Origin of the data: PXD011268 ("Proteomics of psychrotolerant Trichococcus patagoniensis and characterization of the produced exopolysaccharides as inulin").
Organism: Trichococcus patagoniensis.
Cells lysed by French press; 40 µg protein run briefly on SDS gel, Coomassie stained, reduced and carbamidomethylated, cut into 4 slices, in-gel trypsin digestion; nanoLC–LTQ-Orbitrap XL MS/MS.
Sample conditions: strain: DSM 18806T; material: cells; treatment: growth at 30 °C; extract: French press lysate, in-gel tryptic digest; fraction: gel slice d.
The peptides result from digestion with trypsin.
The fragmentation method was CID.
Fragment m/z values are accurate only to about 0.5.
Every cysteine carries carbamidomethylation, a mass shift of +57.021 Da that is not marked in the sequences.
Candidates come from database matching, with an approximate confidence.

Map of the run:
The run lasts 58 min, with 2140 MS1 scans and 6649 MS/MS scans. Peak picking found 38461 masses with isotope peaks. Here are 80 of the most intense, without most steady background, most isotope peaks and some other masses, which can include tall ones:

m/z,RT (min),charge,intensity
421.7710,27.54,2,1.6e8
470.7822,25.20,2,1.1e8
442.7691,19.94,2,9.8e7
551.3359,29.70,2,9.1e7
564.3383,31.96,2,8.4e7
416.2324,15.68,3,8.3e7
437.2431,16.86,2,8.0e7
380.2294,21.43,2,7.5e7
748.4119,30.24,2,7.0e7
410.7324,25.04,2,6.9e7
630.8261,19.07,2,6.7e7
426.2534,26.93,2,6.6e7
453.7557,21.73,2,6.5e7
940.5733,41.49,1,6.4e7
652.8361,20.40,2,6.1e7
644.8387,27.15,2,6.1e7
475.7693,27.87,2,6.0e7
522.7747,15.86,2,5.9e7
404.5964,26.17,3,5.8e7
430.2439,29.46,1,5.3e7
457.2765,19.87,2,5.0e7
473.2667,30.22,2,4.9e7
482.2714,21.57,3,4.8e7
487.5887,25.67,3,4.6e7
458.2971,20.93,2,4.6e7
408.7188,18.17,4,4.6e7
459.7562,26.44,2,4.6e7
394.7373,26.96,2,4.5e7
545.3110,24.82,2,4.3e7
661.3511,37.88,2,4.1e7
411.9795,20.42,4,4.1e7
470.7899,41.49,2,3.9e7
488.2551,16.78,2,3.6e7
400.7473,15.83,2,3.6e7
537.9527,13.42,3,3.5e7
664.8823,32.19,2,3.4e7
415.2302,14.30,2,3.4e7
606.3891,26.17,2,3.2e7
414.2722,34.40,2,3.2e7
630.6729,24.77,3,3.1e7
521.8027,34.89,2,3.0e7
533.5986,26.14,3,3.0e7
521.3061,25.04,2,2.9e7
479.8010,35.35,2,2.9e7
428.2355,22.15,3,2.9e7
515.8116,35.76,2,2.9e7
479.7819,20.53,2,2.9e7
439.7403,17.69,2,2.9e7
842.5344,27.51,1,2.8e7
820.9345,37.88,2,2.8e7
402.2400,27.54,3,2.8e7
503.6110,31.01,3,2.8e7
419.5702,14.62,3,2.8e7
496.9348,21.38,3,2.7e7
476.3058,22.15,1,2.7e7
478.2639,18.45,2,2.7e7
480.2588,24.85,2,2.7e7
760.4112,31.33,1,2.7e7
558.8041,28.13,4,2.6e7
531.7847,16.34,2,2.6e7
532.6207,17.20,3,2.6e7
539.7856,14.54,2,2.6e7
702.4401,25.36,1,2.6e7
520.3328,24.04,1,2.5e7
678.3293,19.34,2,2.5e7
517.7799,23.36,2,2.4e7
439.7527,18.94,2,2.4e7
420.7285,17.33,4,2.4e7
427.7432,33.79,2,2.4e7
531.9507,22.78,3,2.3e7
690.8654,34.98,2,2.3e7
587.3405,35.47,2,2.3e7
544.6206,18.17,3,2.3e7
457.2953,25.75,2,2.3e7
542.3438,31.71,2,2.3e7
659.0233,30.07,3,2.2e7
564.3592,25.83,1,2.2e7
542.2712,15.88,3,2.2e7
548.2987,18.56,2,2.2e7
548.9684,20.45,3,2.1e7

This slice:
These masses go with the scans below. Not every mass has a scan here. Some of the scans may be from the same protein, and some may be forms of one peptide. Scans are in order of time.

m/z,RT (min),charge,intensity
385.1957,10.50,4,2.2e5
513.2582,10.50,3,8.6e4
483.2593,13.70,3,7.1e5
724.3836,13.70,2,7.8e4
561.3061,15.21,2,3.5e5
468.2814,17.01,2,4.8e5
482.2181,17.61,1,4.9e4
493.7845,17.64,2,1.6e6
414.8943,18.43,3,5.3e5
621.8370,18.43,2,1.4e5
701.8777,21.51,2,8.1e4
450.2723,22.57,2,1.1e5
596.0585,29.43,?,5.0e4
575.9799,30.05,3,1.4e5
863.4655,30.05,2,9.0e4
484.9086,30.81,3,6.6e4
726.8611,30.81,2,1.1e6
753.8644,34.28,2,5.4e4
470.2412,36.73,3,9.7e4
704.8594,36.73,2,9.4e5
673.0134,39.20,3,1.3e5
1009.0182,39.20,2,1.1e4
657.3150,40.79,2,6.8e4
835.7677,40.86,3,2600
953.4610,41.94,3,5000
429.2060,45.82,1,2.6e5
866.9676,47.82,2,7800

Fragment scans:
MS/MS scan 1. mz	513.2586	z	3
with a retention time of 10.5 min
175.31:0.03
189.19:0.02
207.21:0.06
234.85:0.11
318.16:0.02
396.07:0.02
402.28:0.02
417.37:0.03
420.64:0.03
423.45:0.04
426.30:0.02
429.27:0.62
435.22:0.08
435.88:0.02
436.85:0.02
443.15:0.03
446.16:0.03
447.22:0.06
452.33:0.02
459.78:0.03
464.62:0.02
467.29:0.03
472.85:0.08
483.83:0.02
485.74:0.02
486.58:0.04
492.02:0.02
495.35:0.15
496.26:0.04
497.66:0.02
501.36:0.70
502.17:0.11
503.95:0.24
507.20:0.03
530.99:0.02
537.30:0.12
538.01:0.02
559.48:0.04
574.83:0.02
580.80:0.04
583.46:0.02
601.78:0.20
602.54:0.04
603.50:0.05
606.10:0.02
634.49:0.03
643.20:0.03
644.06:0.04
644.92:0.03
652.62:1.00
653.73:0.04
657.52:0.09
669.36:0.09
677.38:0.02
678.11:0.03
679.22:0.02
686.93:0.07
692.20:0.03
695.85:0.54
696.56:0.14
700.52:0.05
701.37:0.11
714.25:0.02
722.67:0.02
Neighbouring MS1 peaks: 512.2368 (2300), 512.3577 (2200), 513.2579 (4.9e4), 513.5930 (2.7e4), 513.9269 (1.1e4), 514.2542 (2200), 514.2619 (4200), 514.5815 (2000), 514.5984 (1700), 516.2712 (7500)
Candidate: FSTEEQREEVKR, probability 99%
Labelled peaks:
mz,ion
402.28,y3
472.85,y7(2+)
495.35,b8-H2O(2+)
537.30,y8(2+)
601.78,y9(2+)
652.62,y10(2+)
695.85,y11(2+)

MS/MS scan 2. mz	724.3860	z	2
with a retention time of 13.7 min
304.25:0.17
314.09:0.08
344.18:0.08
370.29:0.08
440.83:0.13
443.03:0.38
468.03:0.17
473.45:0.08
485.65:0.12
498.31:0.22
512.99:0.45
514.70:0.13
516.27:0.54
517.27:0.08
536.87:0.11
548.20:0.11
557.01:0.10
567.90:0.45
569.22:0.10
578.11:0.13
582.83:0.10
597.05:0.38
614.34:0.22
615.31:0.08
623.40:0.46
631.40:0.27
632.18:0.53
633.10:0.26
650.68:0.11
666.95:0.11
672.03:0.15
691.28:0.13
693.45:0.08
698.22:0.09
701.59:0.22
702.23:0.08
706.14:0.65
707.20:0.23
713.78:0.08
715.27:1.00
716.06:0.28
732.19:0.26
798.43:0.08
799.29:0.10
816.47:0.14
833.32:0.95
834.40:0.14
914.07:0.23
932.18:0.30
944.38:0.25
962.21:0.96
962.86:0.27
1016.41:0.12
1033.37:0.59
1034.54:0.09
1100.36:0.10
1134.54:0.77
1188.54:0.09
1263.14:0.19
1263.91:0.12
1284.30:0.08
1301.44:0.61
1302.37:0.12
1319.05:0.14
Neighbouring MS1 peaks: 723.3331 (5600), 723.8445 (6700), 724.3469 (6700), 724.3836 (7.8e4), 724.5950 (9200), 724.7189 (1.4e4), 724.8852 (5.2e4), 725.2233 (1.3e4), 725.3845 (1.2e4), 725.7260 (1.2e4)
Candidate: ALETAETTDQKIK, probability 99%
Labelled peaks:
mz,ion
314.09,b3
468.03,b5-H2O
498.31,y4-H2O
516.27,y4
567.90,y10(2+)
597.05,b6-H2O
631.40,y5
632.18,y11(2+)
698.22,b7-H2O
715.27,precursor-H2O(2+)
732.19,y6
799.29,b8-H2O
833.32,y7
834.40,y7 13C
932.18,b9
944.38,y8-H2O
962.21,y8
1016.41,y9-NH3
1033.37,y9
1034.54,y9 13C
1134.54,y10
1188.54,b11
1284.30,b12-NH3
1301.44,b12
1302.37,b12 13C

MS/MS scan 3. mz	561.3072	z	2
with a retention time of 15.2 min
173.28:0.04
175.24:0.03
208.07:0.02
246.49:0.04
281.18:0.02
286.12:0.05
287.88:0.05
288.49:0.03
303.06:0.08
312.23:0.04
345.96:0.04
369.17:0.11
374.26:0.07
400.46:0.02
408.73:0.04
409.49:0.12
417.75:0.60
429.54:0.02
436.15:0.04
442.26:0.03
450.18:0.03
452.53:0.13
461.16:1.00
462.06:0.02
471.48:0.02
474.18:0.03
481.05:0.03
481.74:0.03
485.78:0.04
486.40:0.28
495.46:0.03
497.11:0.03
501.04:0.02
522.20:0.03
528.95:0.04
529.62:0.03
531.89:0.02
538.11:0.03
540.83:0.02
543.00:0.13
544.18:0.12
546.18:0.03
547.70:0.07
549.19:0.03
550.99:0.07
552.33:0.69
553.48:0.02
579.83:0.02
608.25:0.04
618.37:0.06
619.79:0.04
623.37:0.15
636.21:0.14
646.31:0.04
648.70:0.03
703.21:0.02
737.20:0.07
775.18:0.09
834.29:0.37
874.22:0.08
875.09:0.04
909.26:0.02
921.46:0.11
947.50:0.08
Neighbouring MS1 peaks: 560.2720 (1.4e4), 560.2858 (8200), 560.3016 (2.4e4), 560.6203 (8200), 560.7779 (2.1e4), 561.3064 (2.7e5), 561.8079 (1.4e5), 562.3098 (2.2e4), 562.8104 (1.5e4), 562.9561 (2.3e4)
Candidate: SLSPNHPTLR, probability 99%
Labelled peaks:
mz,ion
303.06,y5-H2O(2+)
369.17,y6(2+)
417.75,y7(2+) or b8(2+)
461.16,y8(2+)
481.05,b5-H2O
486.40,y4
552.33,precursor-H2O(2+)
623.37,y5
636.21,b6
737.20,y6
834.29,y7 or b8
921.46,y8
947.50,b9

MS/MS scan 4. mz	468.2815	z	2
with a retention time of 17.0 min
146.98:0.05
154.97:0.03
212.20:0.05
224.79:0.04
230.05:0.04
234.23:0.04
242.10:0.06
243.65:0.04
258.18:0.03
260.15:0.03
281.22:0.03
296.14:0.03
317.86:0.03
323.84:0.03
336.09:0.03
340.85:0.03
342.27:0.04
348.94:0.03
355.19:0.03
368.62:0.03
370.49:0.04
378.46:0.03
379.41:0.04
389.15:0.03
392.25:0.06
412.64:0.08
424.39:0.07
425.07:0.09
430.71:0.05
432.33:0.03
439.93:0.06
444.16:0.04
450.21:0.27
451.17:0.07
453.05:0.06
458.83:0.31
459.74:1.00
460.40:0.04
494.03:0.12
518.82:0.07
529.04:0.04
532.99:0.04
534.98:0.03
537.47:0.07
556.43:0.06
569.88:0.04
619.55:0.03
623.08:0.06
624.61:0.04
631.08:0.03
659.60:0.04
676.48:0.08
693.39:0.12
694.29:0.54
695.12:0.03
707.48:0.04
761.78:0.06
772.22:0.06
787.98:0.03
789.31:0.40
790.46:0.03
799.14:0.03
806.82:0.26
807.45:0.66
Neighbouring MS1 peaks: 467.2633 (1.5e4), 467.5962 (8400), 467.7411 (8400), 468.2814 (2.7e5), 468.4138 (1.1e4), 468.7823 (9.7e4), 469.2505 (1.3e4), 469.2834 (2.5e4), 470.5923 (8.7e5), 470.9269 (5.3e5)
Candidate: KLAEAYIK, probability 98%
Labelled peaks:
mz,ion
146.98,y1
260.15,y2
296.14,b3-NH3
425.07,b4-NH3
458.83,precursor-H2O(2+)
494.03,y4
694.29,y6
695.12,y6 13C
789.31,b7
807.45,y7

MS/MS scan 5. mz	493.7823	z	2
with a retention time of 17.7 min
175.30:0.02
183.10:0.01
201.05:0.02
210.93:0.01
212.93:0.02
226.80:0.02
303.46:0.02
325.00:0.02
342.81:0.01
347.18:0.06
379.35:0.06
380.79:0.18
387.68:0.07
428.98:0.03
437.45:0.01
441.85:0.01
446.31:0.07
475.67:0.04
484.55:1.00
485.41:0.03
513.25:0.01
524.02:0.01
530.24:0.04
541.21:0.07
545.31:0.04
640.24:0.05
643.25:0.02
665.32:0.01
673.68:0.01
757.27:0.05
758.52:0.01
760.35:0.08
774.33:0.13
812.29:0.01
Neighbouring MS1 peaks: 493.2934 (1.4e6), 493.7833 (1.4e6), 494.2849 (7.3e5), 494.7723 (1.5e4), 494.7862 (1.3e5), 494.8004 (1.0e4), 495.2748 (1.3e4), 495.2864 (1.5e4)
Candidate: LVTQVVGDR, probability 99%
Labelled peaks:
mz,ion
212.93,b2
347.18,y3
387.68,y7(2+)
446.31,y4
484.55,precursor-H2O(2+)
541.21,b5
545.31,y5
640.24,b6
757.27,y7-NH3
774.33,y7

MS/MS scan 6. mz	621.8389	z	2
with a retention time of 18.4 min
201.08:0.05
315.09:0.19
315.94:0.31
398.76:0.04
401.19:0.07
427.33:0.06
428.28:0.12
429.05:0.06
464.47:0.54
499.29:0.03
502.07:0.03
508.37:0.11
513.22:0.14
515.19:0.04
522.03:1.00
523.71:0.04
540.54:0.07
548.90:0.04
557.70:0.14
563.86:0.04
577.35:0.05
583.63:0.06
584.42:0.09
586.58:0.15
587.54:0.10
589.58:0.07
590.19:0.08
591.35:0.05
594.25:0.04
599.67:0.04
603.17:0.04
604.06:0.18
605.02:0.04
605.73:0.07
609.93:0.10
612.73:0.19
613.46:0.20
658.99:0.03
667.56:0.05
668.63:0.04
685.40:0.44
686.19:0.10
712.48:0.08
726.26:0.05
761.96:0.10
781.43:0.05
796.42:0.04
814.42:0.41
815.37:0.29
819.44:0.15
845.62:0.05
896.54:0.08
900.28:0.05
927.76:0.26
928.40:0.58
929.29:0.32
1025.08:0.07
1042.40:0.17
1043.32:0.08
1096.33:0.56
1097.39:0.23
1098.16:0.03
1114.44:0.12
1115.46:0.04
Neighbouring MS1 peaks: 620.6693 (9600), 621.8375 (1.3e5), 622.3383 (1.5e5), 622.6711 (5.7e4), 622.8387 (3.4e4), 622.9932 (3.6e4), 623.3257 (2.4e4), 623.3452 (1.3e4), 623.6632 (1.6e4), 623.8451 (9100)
Candidate: AEDLETRLPAK, probability 99%
Labelled peaks:
mz,ion
315.09,y3
315.94,b3
401.19,a4
428.28,y4
464.47,y8(2+)
522.03,y9(2+)
584.42,y5
586.58,y10(2+)
612.73,precursor-H2O(2+)
685.40,y6
796.42,y7-H2O
814.42,y7
928.40,b8
929.29,b8 13C
1042.40,y9
1043.32,y9 13C
1096.33,b10
1097.39,b10 13C

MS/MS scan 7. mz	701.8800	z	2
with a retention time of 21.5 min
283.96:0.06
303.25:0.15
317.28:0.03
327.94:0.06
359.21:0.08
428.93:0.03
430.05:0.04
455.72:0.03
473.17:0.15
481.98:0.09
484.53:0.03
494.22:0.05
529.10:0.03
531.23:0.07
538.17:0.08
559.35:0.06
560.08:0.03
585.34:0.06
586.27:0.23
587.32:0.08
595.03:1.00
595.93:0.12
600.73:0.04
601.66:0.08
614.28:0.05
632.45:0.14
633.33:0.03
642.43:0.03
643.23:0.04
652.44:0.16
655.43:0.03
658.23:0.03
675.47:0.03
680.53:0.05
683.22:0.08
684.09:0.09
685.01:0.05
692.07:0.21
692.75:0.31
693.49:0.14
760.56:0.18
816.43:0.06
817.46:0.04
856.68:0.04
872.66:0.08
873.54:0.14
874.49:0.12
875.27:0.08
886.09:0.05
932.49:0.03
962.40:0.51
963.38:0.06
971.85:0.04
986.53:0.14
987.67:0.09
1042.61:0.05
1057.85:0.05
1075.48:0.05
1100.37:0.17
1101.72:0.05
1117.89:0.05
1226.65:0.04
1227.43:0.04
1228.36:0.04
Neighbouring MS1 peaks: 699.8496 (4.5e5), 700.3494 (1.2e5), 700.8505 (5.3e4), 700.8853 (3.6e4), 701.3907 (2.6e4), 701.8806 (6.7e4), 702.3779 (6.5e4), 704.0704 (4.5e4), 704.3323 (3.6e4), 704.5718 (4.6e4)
Candidate: VDLISDKTVEQR, probability 99%
Labelled peaks:
mz,ion
303.25,y2
481.98,y8(2+)
531.23,y4
595.03,y10(2+)
632.45,y5
633.33,y5 13C
652.44,y11(2+)
692.75,precursor-H2O(2+)
760.56,y6
872.66,b8
962.40,y8
963.38,y8 13C

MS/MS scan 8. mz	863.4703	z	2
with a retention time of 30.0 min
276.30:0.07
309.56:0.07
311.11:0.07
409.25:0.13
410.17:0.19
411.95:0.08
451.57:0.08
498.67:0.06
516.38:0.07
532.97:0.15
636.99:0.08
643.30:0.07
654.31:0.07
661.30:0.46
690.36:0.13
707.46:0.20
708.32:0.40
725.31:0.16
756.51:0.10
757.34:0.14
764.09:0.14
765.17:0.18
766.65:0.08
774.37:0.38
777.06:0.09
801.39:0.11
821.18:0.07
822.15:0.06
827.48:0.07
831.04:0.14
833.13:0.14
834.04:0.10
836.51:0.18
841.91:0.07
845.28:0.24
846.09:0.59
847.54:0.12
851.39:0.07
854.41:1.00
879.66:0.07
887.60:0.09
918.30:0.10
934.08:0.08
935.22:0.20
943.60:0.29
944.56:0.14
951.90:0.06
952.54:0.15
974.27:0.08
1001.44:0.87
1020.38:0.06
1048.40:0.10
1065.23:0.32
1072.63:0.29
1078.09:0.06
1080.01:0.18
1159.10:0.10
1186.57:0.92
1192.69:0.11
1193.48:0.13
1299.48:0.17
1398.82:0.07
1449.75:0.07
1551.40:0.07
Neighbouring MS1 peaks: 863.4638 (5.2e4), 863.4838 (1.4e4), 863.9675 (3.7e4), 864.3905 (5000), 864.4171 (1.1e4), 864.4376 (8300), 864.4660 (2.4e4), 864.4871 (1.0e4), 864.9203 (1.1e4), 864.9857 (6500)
Candidate: QAQVLNAGGIIQQETR, probability 99%
Labelled peaks:
mz,ion
276.30,y2
311.11,b3-NH3
409.25,b4-H2O
410.17,b4-NH3
516.38,y4-NH3
643.30,y5-H2O
654.31,b6
661.30,y5
707.46,b7-H2O
708.32,b7-NH3
725.31,b7
757.34,y6-NH3
764.09,y14(2+)
774.37,y6
854.41,precursor-H2O(2+)
887.60,y7
952.54,b10
1001.44,y9
1048.40,b11-NH3
1072.63,y10
1186.57,y11
1193.48,b12
1299.48,y12
1398.82,y13

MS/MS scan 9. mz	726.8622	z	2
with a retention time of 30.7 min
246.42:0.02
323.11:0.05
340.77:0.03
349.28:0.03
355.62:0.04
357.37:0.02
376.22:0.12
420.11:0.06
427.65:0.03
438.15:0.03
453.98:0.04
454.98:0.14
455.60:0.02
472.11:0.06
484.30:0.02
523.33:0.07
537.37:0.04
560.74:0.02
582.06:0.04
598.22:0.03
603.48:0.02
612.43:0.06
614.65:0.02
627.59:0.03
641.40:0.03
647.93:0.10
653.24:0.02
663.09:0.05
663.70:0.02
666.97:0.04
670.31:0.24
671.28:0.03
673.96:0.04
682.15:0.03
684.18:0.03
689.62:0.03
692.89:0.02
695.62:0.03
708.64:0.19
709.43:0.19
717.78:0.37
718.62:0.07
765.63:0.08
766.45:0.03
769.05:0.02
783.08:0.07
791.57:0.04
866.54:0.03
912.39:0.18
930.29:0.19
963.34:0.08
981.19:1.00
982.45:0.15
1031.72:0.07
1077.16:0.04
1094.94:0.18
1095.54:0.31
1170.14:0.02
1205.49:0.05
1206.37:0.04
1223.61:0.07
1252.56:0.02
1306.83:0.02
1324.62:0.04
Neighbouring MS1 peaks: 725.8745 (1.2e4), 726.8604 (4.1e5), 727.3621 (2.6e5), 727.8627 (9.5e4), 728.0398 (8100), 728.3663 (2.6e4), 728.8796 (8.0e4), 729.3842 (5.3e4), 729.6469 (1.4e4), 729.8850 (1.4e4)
Candidate: GTAQNPDVFFQTK, probability 99%
Labelled peaks:
mz,ion
376.22,y3
454.98,b5-NH3
472.11,b5
523.33,y4
612.43,y10(2+)
647.93,y11(2+)
653.24,y5-NH3
670.31,y5
671.28,y5 13C
684.18,b7
717.78,precursor-H2O(2+)
866.54,y7-H2O
912.39,b9-H2O
930.29,b9
963.34,y8-H2O
981.19,y8
1095.54,y9
1223.61,y10

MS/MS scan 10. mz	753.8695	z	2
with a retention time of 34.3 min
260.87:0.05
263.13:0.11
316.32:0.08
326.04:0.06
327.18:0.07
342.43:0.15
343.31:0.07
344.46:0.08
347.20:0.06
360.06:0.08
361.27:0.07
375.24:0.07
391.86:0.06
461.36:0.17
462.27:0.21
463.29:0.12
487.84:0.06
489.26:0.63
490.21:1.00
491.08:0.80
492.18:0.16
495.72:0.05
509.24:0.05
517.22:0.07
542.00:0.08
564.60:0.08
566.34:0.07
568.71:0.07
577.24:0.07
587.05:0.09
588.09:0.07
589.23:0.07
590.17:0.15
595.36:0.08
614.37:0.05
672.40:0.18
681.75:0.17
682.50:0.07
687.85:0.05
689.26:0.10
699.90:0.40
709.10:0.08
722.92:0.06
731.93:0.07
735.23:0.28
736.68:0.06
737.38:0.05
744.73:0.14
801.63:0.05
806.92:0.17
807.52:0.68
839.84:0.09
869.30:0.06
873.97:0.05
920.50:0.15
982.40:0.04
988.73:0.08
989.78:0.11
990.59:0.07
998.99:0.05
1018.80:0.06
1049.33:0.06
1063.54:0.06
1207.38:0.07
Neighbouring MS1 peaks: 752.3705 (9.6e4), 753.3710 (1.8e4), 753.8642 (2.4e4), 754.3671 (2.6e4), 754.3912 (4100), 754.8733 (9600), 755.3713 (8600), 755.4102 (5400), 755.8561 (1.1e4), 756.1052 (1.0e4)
Candidate: LWSAEIPYGDEAR, probability 99%
Labelled peaks:
mz,ion
375.24,y3
490.21,y4
587.05,b5
744.73,precursor-H2O(2+)
807.52,y7
920.50,y8
1049.33,y9
1207.38,y11

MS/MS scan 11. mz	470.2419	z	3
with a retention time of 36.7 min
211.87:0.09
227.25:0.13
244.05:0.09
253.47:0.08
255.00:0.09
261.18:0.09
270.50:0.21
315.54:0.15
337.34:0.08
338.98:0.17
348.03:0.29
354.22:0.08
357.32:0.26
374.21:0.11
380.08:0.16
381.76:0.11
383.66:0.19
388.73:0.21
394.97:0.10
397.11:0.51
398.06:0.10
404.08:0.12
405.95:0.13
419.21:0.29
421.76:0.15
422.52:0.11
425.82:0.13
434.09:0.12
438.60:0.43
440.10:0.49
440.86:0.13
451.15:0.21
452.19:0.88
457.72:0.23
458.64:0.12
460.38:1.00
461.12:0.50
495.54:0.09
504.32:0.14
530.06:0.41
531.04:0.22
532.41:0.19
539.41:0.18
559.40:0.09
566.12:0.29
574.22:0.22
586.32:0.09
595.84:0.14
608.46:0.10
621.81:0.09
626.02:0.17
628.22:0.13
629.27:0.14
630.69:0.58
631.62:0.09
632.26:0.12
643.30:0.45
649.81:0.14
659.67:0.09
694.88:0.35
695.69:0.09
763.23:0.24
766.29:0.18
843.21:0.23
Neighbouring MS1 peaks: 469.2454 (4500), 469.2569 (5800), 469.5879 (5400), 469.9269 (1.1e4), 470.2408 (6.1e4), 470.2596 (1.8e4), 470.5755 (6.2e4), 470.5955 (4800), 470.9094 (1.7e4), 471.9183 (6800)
Candidate: SSNLGAIAEFASGGK, probability 99%
Labelled peaks:
mz,ion
348.03,y4 or y7(2+)
383.66,y8(2+)
419.21,y5
440.10,y9(2+)
504.32,y11(2+)
530.06,b6
566.12,y6
643.30,b7
766.29,y8
843.21,b9

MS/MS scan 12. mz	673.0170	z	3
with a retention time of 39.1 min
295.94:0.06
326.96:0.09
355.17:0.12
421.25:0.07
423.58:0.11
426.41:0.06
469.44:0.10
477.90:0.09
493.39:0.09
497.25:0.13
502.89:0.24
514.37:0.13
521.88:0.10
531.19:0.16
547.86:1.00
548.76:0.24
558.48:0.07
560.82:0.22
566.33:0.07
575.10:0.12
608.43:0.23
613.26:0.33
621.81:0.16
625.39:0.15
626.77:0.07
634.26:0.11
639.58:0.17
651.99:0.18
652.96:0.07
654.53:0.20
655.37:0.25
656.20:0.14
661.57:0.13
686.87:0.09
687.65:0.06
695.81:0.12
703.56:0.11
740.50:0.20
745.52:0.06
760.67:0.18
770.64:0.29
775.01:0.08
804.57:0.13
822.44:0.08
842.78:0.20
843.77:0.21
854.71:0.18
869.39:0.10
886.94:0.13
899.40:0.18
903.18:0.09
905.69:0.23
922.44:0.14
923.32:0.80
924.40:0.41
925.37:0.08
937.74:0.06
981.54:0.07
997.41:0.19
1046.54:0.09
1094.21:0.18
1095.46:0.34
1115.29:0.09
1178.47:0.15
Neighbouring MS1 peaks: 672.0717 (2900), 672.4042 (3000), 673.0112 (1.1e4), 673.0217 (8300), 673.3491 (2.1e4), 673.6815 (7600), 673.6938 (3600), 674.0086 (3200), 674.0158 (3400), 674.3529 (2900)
Candidate: YGLGSKDTTPEQLFAVYK, probability 99%
Labelled peaks:
mz,ion
547.86,y9(2+)
566.33,b11-H2O(2+)
575.10,b11(2+)
686.87,b13-H2O(2+)
695.81,b13(2+)
740.50,y6
770.64,y13(2+)
822.44,b8
842.78,y15(2+)
854.71,b16(2+)
899.40,y16(2+)
923.32,b9
924.40,b9 13C
997.41,y8

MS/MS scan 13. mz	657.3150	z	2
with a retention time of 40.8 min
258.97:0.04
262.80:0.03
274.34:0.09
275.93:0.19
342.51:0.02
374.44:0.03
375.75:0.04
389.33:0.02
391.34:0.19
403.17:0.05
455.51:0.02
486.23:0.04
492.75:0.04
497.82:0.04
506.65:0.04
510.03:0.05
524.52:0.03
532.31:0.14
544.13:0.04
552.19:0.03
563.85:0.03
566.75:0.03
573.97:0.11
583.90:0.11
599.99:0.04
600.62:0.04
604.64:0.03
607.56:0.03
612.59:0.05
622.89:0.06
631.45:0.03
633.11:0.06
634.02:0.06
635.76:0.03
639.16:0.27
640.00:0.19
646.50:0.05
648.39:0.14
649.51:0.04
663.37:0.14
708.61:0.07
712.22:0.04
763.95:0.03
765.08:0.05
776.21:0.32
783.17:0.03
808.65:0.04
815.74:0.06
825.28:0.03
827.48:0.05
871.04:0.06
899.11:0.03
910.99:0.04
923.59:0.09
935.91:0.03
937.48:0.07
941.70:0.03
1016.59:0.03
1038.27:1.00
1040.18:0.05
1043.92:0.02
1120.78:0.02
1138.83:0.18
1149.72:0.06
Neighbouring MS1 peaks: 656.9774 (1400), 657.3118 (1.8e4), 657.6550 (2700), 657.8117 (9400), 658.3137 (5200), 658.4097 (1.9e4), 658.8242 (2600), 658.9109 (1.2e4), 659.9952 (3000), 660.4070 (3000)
Candidate: FQDFLMEEVR, probability 99%
Labelled peaks:
mz,ion
274.34,y2
275.93,b2
391.34,b3
403.17,y3
532.31,y4
583.90,y9(2+)
648.39,precursor-H2O(2+)
663.37,y5
776.21,y6
923.59,y7
1038.27,y8

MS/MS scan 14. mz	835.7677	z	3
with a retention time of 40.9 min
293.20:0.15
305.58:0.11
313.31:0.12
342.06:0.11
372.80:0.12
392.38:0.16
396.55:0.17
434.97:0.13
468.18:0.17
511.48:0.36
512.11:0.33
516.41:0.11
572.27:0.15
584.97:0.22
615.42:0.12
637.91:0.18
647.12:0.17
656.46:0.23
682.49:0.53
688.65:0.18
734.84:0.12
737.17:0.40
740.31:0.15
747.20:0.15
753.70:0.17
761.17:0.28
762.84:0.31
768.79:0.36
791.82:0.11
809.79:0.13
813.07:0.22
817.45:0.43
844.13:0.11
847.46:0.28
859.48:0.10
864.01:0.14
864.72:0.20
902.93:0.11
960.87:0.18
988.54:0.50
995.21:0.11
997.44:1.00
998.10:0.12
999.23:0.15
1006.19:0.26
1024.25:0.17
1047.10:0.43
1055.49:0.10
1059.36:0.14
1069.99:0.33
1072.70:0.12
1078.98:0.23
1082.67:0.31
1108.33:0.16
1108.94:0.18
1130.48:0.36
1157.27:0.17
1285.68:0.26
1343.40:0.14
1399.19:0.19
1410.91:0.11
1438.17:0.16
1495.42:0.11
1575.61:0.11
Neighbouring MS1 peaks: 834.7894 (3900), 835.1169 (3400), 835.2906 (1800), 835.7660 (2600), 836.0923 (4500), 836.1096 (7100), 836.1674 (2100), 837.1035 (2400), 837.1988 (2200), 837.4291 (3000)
Candidate: DILAVPYDTAQVGYNNGVVNNLR, probability 90%
Labelled peaks:
mz,ion
342.06,b3
512.11,b5
516.41,y4
615.42,y5
809.79,y15(2+)
988.54,b9
997.44,y18(2+)
1047.10,y19(2+)
1059.36,b10
1082.67,y20(2+)
1157.27,b22-H2O(2+)

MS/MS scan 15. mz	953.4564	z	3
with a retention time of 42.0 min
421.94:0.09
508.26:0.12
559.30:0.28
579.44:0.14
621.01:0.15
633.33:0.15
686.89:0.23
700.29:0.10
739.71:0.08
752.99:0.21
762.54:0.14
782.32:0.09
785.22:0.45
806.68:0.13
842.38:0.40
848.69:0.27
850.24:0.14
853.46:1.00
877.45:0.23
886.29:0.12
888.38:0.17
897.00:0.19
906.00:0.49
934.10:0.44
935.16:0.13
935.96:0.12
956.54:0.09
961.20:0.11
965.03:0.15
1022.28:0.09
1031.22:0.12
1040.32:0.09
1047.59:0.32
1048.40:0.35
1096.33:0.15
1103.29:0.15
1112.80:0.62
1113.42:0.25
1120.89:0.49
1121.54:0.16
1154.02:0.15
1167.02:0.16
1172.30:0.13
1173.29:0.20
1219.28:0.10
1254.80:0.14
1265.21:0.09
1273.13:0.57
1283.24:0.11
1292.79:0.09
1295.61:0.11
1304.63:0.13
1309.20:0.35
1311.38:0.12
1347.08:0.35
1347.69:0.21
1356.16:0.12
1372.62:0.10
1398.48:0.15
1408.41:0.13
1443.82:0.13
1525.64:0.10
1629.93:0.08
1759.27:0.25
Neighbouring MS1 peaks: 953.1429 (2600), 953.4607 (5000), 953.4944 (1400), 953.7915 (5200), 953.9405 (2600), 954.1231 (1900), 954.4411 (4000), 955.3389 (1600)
Candidate: ISIPDSWKDAQDEPEVLGDEPDFVR with an M+1 precursor, probability 90% or ISIPDSWKDAQ[+0.9840]DEPEVLGDEPDFVR, probability 10%
Labelled peaks (best match):
mz,ion
508.26,b5-H2O
633.33,y5
686.89,y12(2+)
762.54,y6
877.45,y7
897.00,b16-H2O(2+)
906.00,b16(2+)
934.10,y8
935.16,y8 13C
1047.59,y9
1048.40,b19(2+)
1112.80,b20(2+)
1167.02,y20(2+)
1219.28,b22(2+)
1292.79,b23(2+)
1372.62,y12 or y24(2+)

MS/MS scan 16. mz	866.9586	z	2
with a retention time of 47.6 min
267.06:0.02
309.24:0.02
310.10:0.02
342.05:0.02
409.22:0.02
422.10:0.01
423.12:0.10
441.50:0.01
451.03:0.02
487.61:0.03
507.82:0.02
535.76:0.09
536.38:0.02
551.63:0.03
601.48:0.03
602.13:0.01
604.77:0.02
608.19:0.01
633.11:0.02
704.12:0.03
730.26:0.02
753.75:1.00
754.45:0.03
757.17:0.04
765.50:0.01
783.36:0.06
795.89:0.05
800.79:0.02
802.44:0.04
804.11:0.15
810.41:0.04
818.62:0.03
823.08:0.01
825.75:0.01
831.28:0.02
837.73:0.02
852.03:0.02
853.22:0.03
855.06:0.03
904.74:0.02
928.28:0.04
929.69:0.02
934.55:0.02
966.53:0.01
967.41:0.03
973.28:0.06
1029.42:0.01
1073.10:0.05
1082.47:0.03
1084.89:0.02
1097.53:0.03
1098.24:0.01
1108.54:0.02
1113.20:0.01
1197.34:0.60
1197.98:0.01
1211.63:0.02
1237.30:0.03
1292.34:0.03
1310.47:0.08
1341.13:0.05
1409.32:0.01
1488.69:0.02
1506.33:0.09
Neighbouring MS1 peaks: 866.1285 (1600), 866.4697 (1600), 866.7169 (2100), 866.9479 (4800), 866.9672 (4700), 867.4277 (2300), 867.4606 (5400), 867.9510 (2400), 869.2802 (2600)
Candidate: ILPVIPAEEAMQYMK, probability 99%
Labelled peaks:
mz,ion
423.12,b4
753.75,y13(2+)
810.41,y14(2+)
1197.34,y10
1310.47,y11

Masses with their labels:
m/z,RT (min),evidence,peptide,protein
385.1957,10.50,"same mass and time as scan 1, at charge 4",FSTEEQREEVKR,"Alpha-1,4 glucan phosphorylase (A0A2T5IN29)"
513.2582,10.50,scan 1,FSTEEQREEVKR,"Alpha-1,4 glucan phosphorylase (A0A2T5IN29)"
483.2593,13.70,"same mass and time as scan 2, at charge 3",ALETAETTDQKIK,Pyruvate-ferredoxin/flavodoxin oxidoreductase (A0A2T5IL92)
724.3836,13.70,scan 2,ALETAETTDQKIK,Pyruvate-ferredoxin/flavodoxin oxidoreductase (A0A2T5IL92)
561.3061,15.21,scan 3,SLSPNHPTLR,Pyruvate-ferredoxin/flavodoxin oxidoreductase (A0A2T5IL92)
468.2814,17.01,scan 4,KLAEAYIK,Pyruvate-ferredoxin/flavodoxin oxidoreductase (A0A2T5IL92)
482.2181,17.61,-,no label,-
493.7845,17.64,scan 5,LVTQVVGDR,Pyruvate-ferredoxin/flavodoxin oxidoreductase (A0A2T5IL92)
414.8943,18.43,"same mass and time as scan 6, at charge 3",AEDLETRLPAK,Pyruvate-ferredoxin/flavodoxin oxidoreductase (A0A2T5IL92)
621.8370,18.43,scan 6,AEDLETRLPAK,Pyruvate-ferredoxin/flavodoxin oxidoreductase (A0A2T5IL92)
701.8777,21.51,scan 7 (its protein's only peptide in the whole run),VDLISDKTVEQR,Uncharacterized protein DUF2812 (A0A2T5IMU6) (rests on one peptide)
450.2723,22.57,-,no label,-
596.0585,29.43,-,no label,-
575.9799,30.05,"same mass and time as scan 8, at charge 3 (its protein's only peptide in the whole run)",QAQVLNAGGIIQQETR,gatB (rests on one peptide)
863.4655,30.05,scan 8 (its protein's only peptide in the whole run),QAQVLNAGGIIQQETR,gatB (rests on one peptide)
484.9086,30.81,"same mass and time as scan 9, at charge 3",GTAQNPDVFFQTK,Pyruvate-ferredoxin/flavodoxin oxidoreductase (A0A2T5IL92)
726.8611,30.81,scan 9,GTAQNPDVFFQTK,Pyruvate-ferredoxin/flavodoxin oxidoreductase (A0A2T5IL92)
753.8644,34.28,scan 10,LWSAEIPYGDEAR,"Alpha-1,4 glucan phosphorylase (A0A2T5IN29)"
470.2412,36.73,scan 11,SSNLGAIAEFASGGK,Pyruvate-ferredoxin/flavodoxin oxidoreductase (A0A2T5IL92)
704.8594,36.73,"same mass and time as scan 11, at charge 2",SSNLGAIAEFASGGK,Pyruvate-ferredoxin/flavodoxin oxidoreductase (A0A2T5IL92)
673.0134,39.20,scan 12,YGLGSKDTTPEQLFAVYK,Pyruvate-ferredoxin/flavodoxin oxidoreductase (A0A2T5IL92)
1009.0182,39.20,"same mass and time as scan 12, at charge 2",YGLGSKDTTPEQLFAVYK,Pyruvate-ferredoxin/flavodoxin oxidoreductase (A0A2T5IL92)
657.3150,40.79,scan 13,FQDFLMEEVR,Pyruvate-ferredoxin/flavodoxin oxidoreductase (A0A2T5IL92)
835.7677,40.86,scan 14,DILAVPYDTAQVGYNNGVVNNLR,"Alpha-1,4 glucan phosphorylase (A0A2T5IN29)"
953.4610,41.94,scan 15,ISIPDSWKDAQDEPEVLGDEPDFVR with an M+1 precursor,Pyruvate-ferredoxin/flavodoxin oxidoreductase (A0A2T5IL92)
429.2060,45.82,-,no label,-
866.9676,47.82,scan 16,ILPVIPAEEAMQYMK,Pyruvate-ferredoxin/flavodoxin oxidoreductase (A0A2T5IL92)

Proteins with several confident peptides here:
- Scans 1, 10 and 14: 3 peptides of Alpha-1,4 glucan phosphorylase (C8U37_105122, A0A2T5IN29). These scans cover residues 207-254 of its 799 residues.
- Scans 2, 3, 4, 5, 6, 9, 11, 12, 13, 15 and 16: 11 peptides of Pyruvate-ferredoxin/flavodoxin oxidoreductase (C8U37_108128, A0A2T5IL92). These scans cover residues 209-231, 364-381, 519-529, 570-584, 616-640, 823-831, 925-945, 1010-1024 and 1131-1140 of its 1179 residues.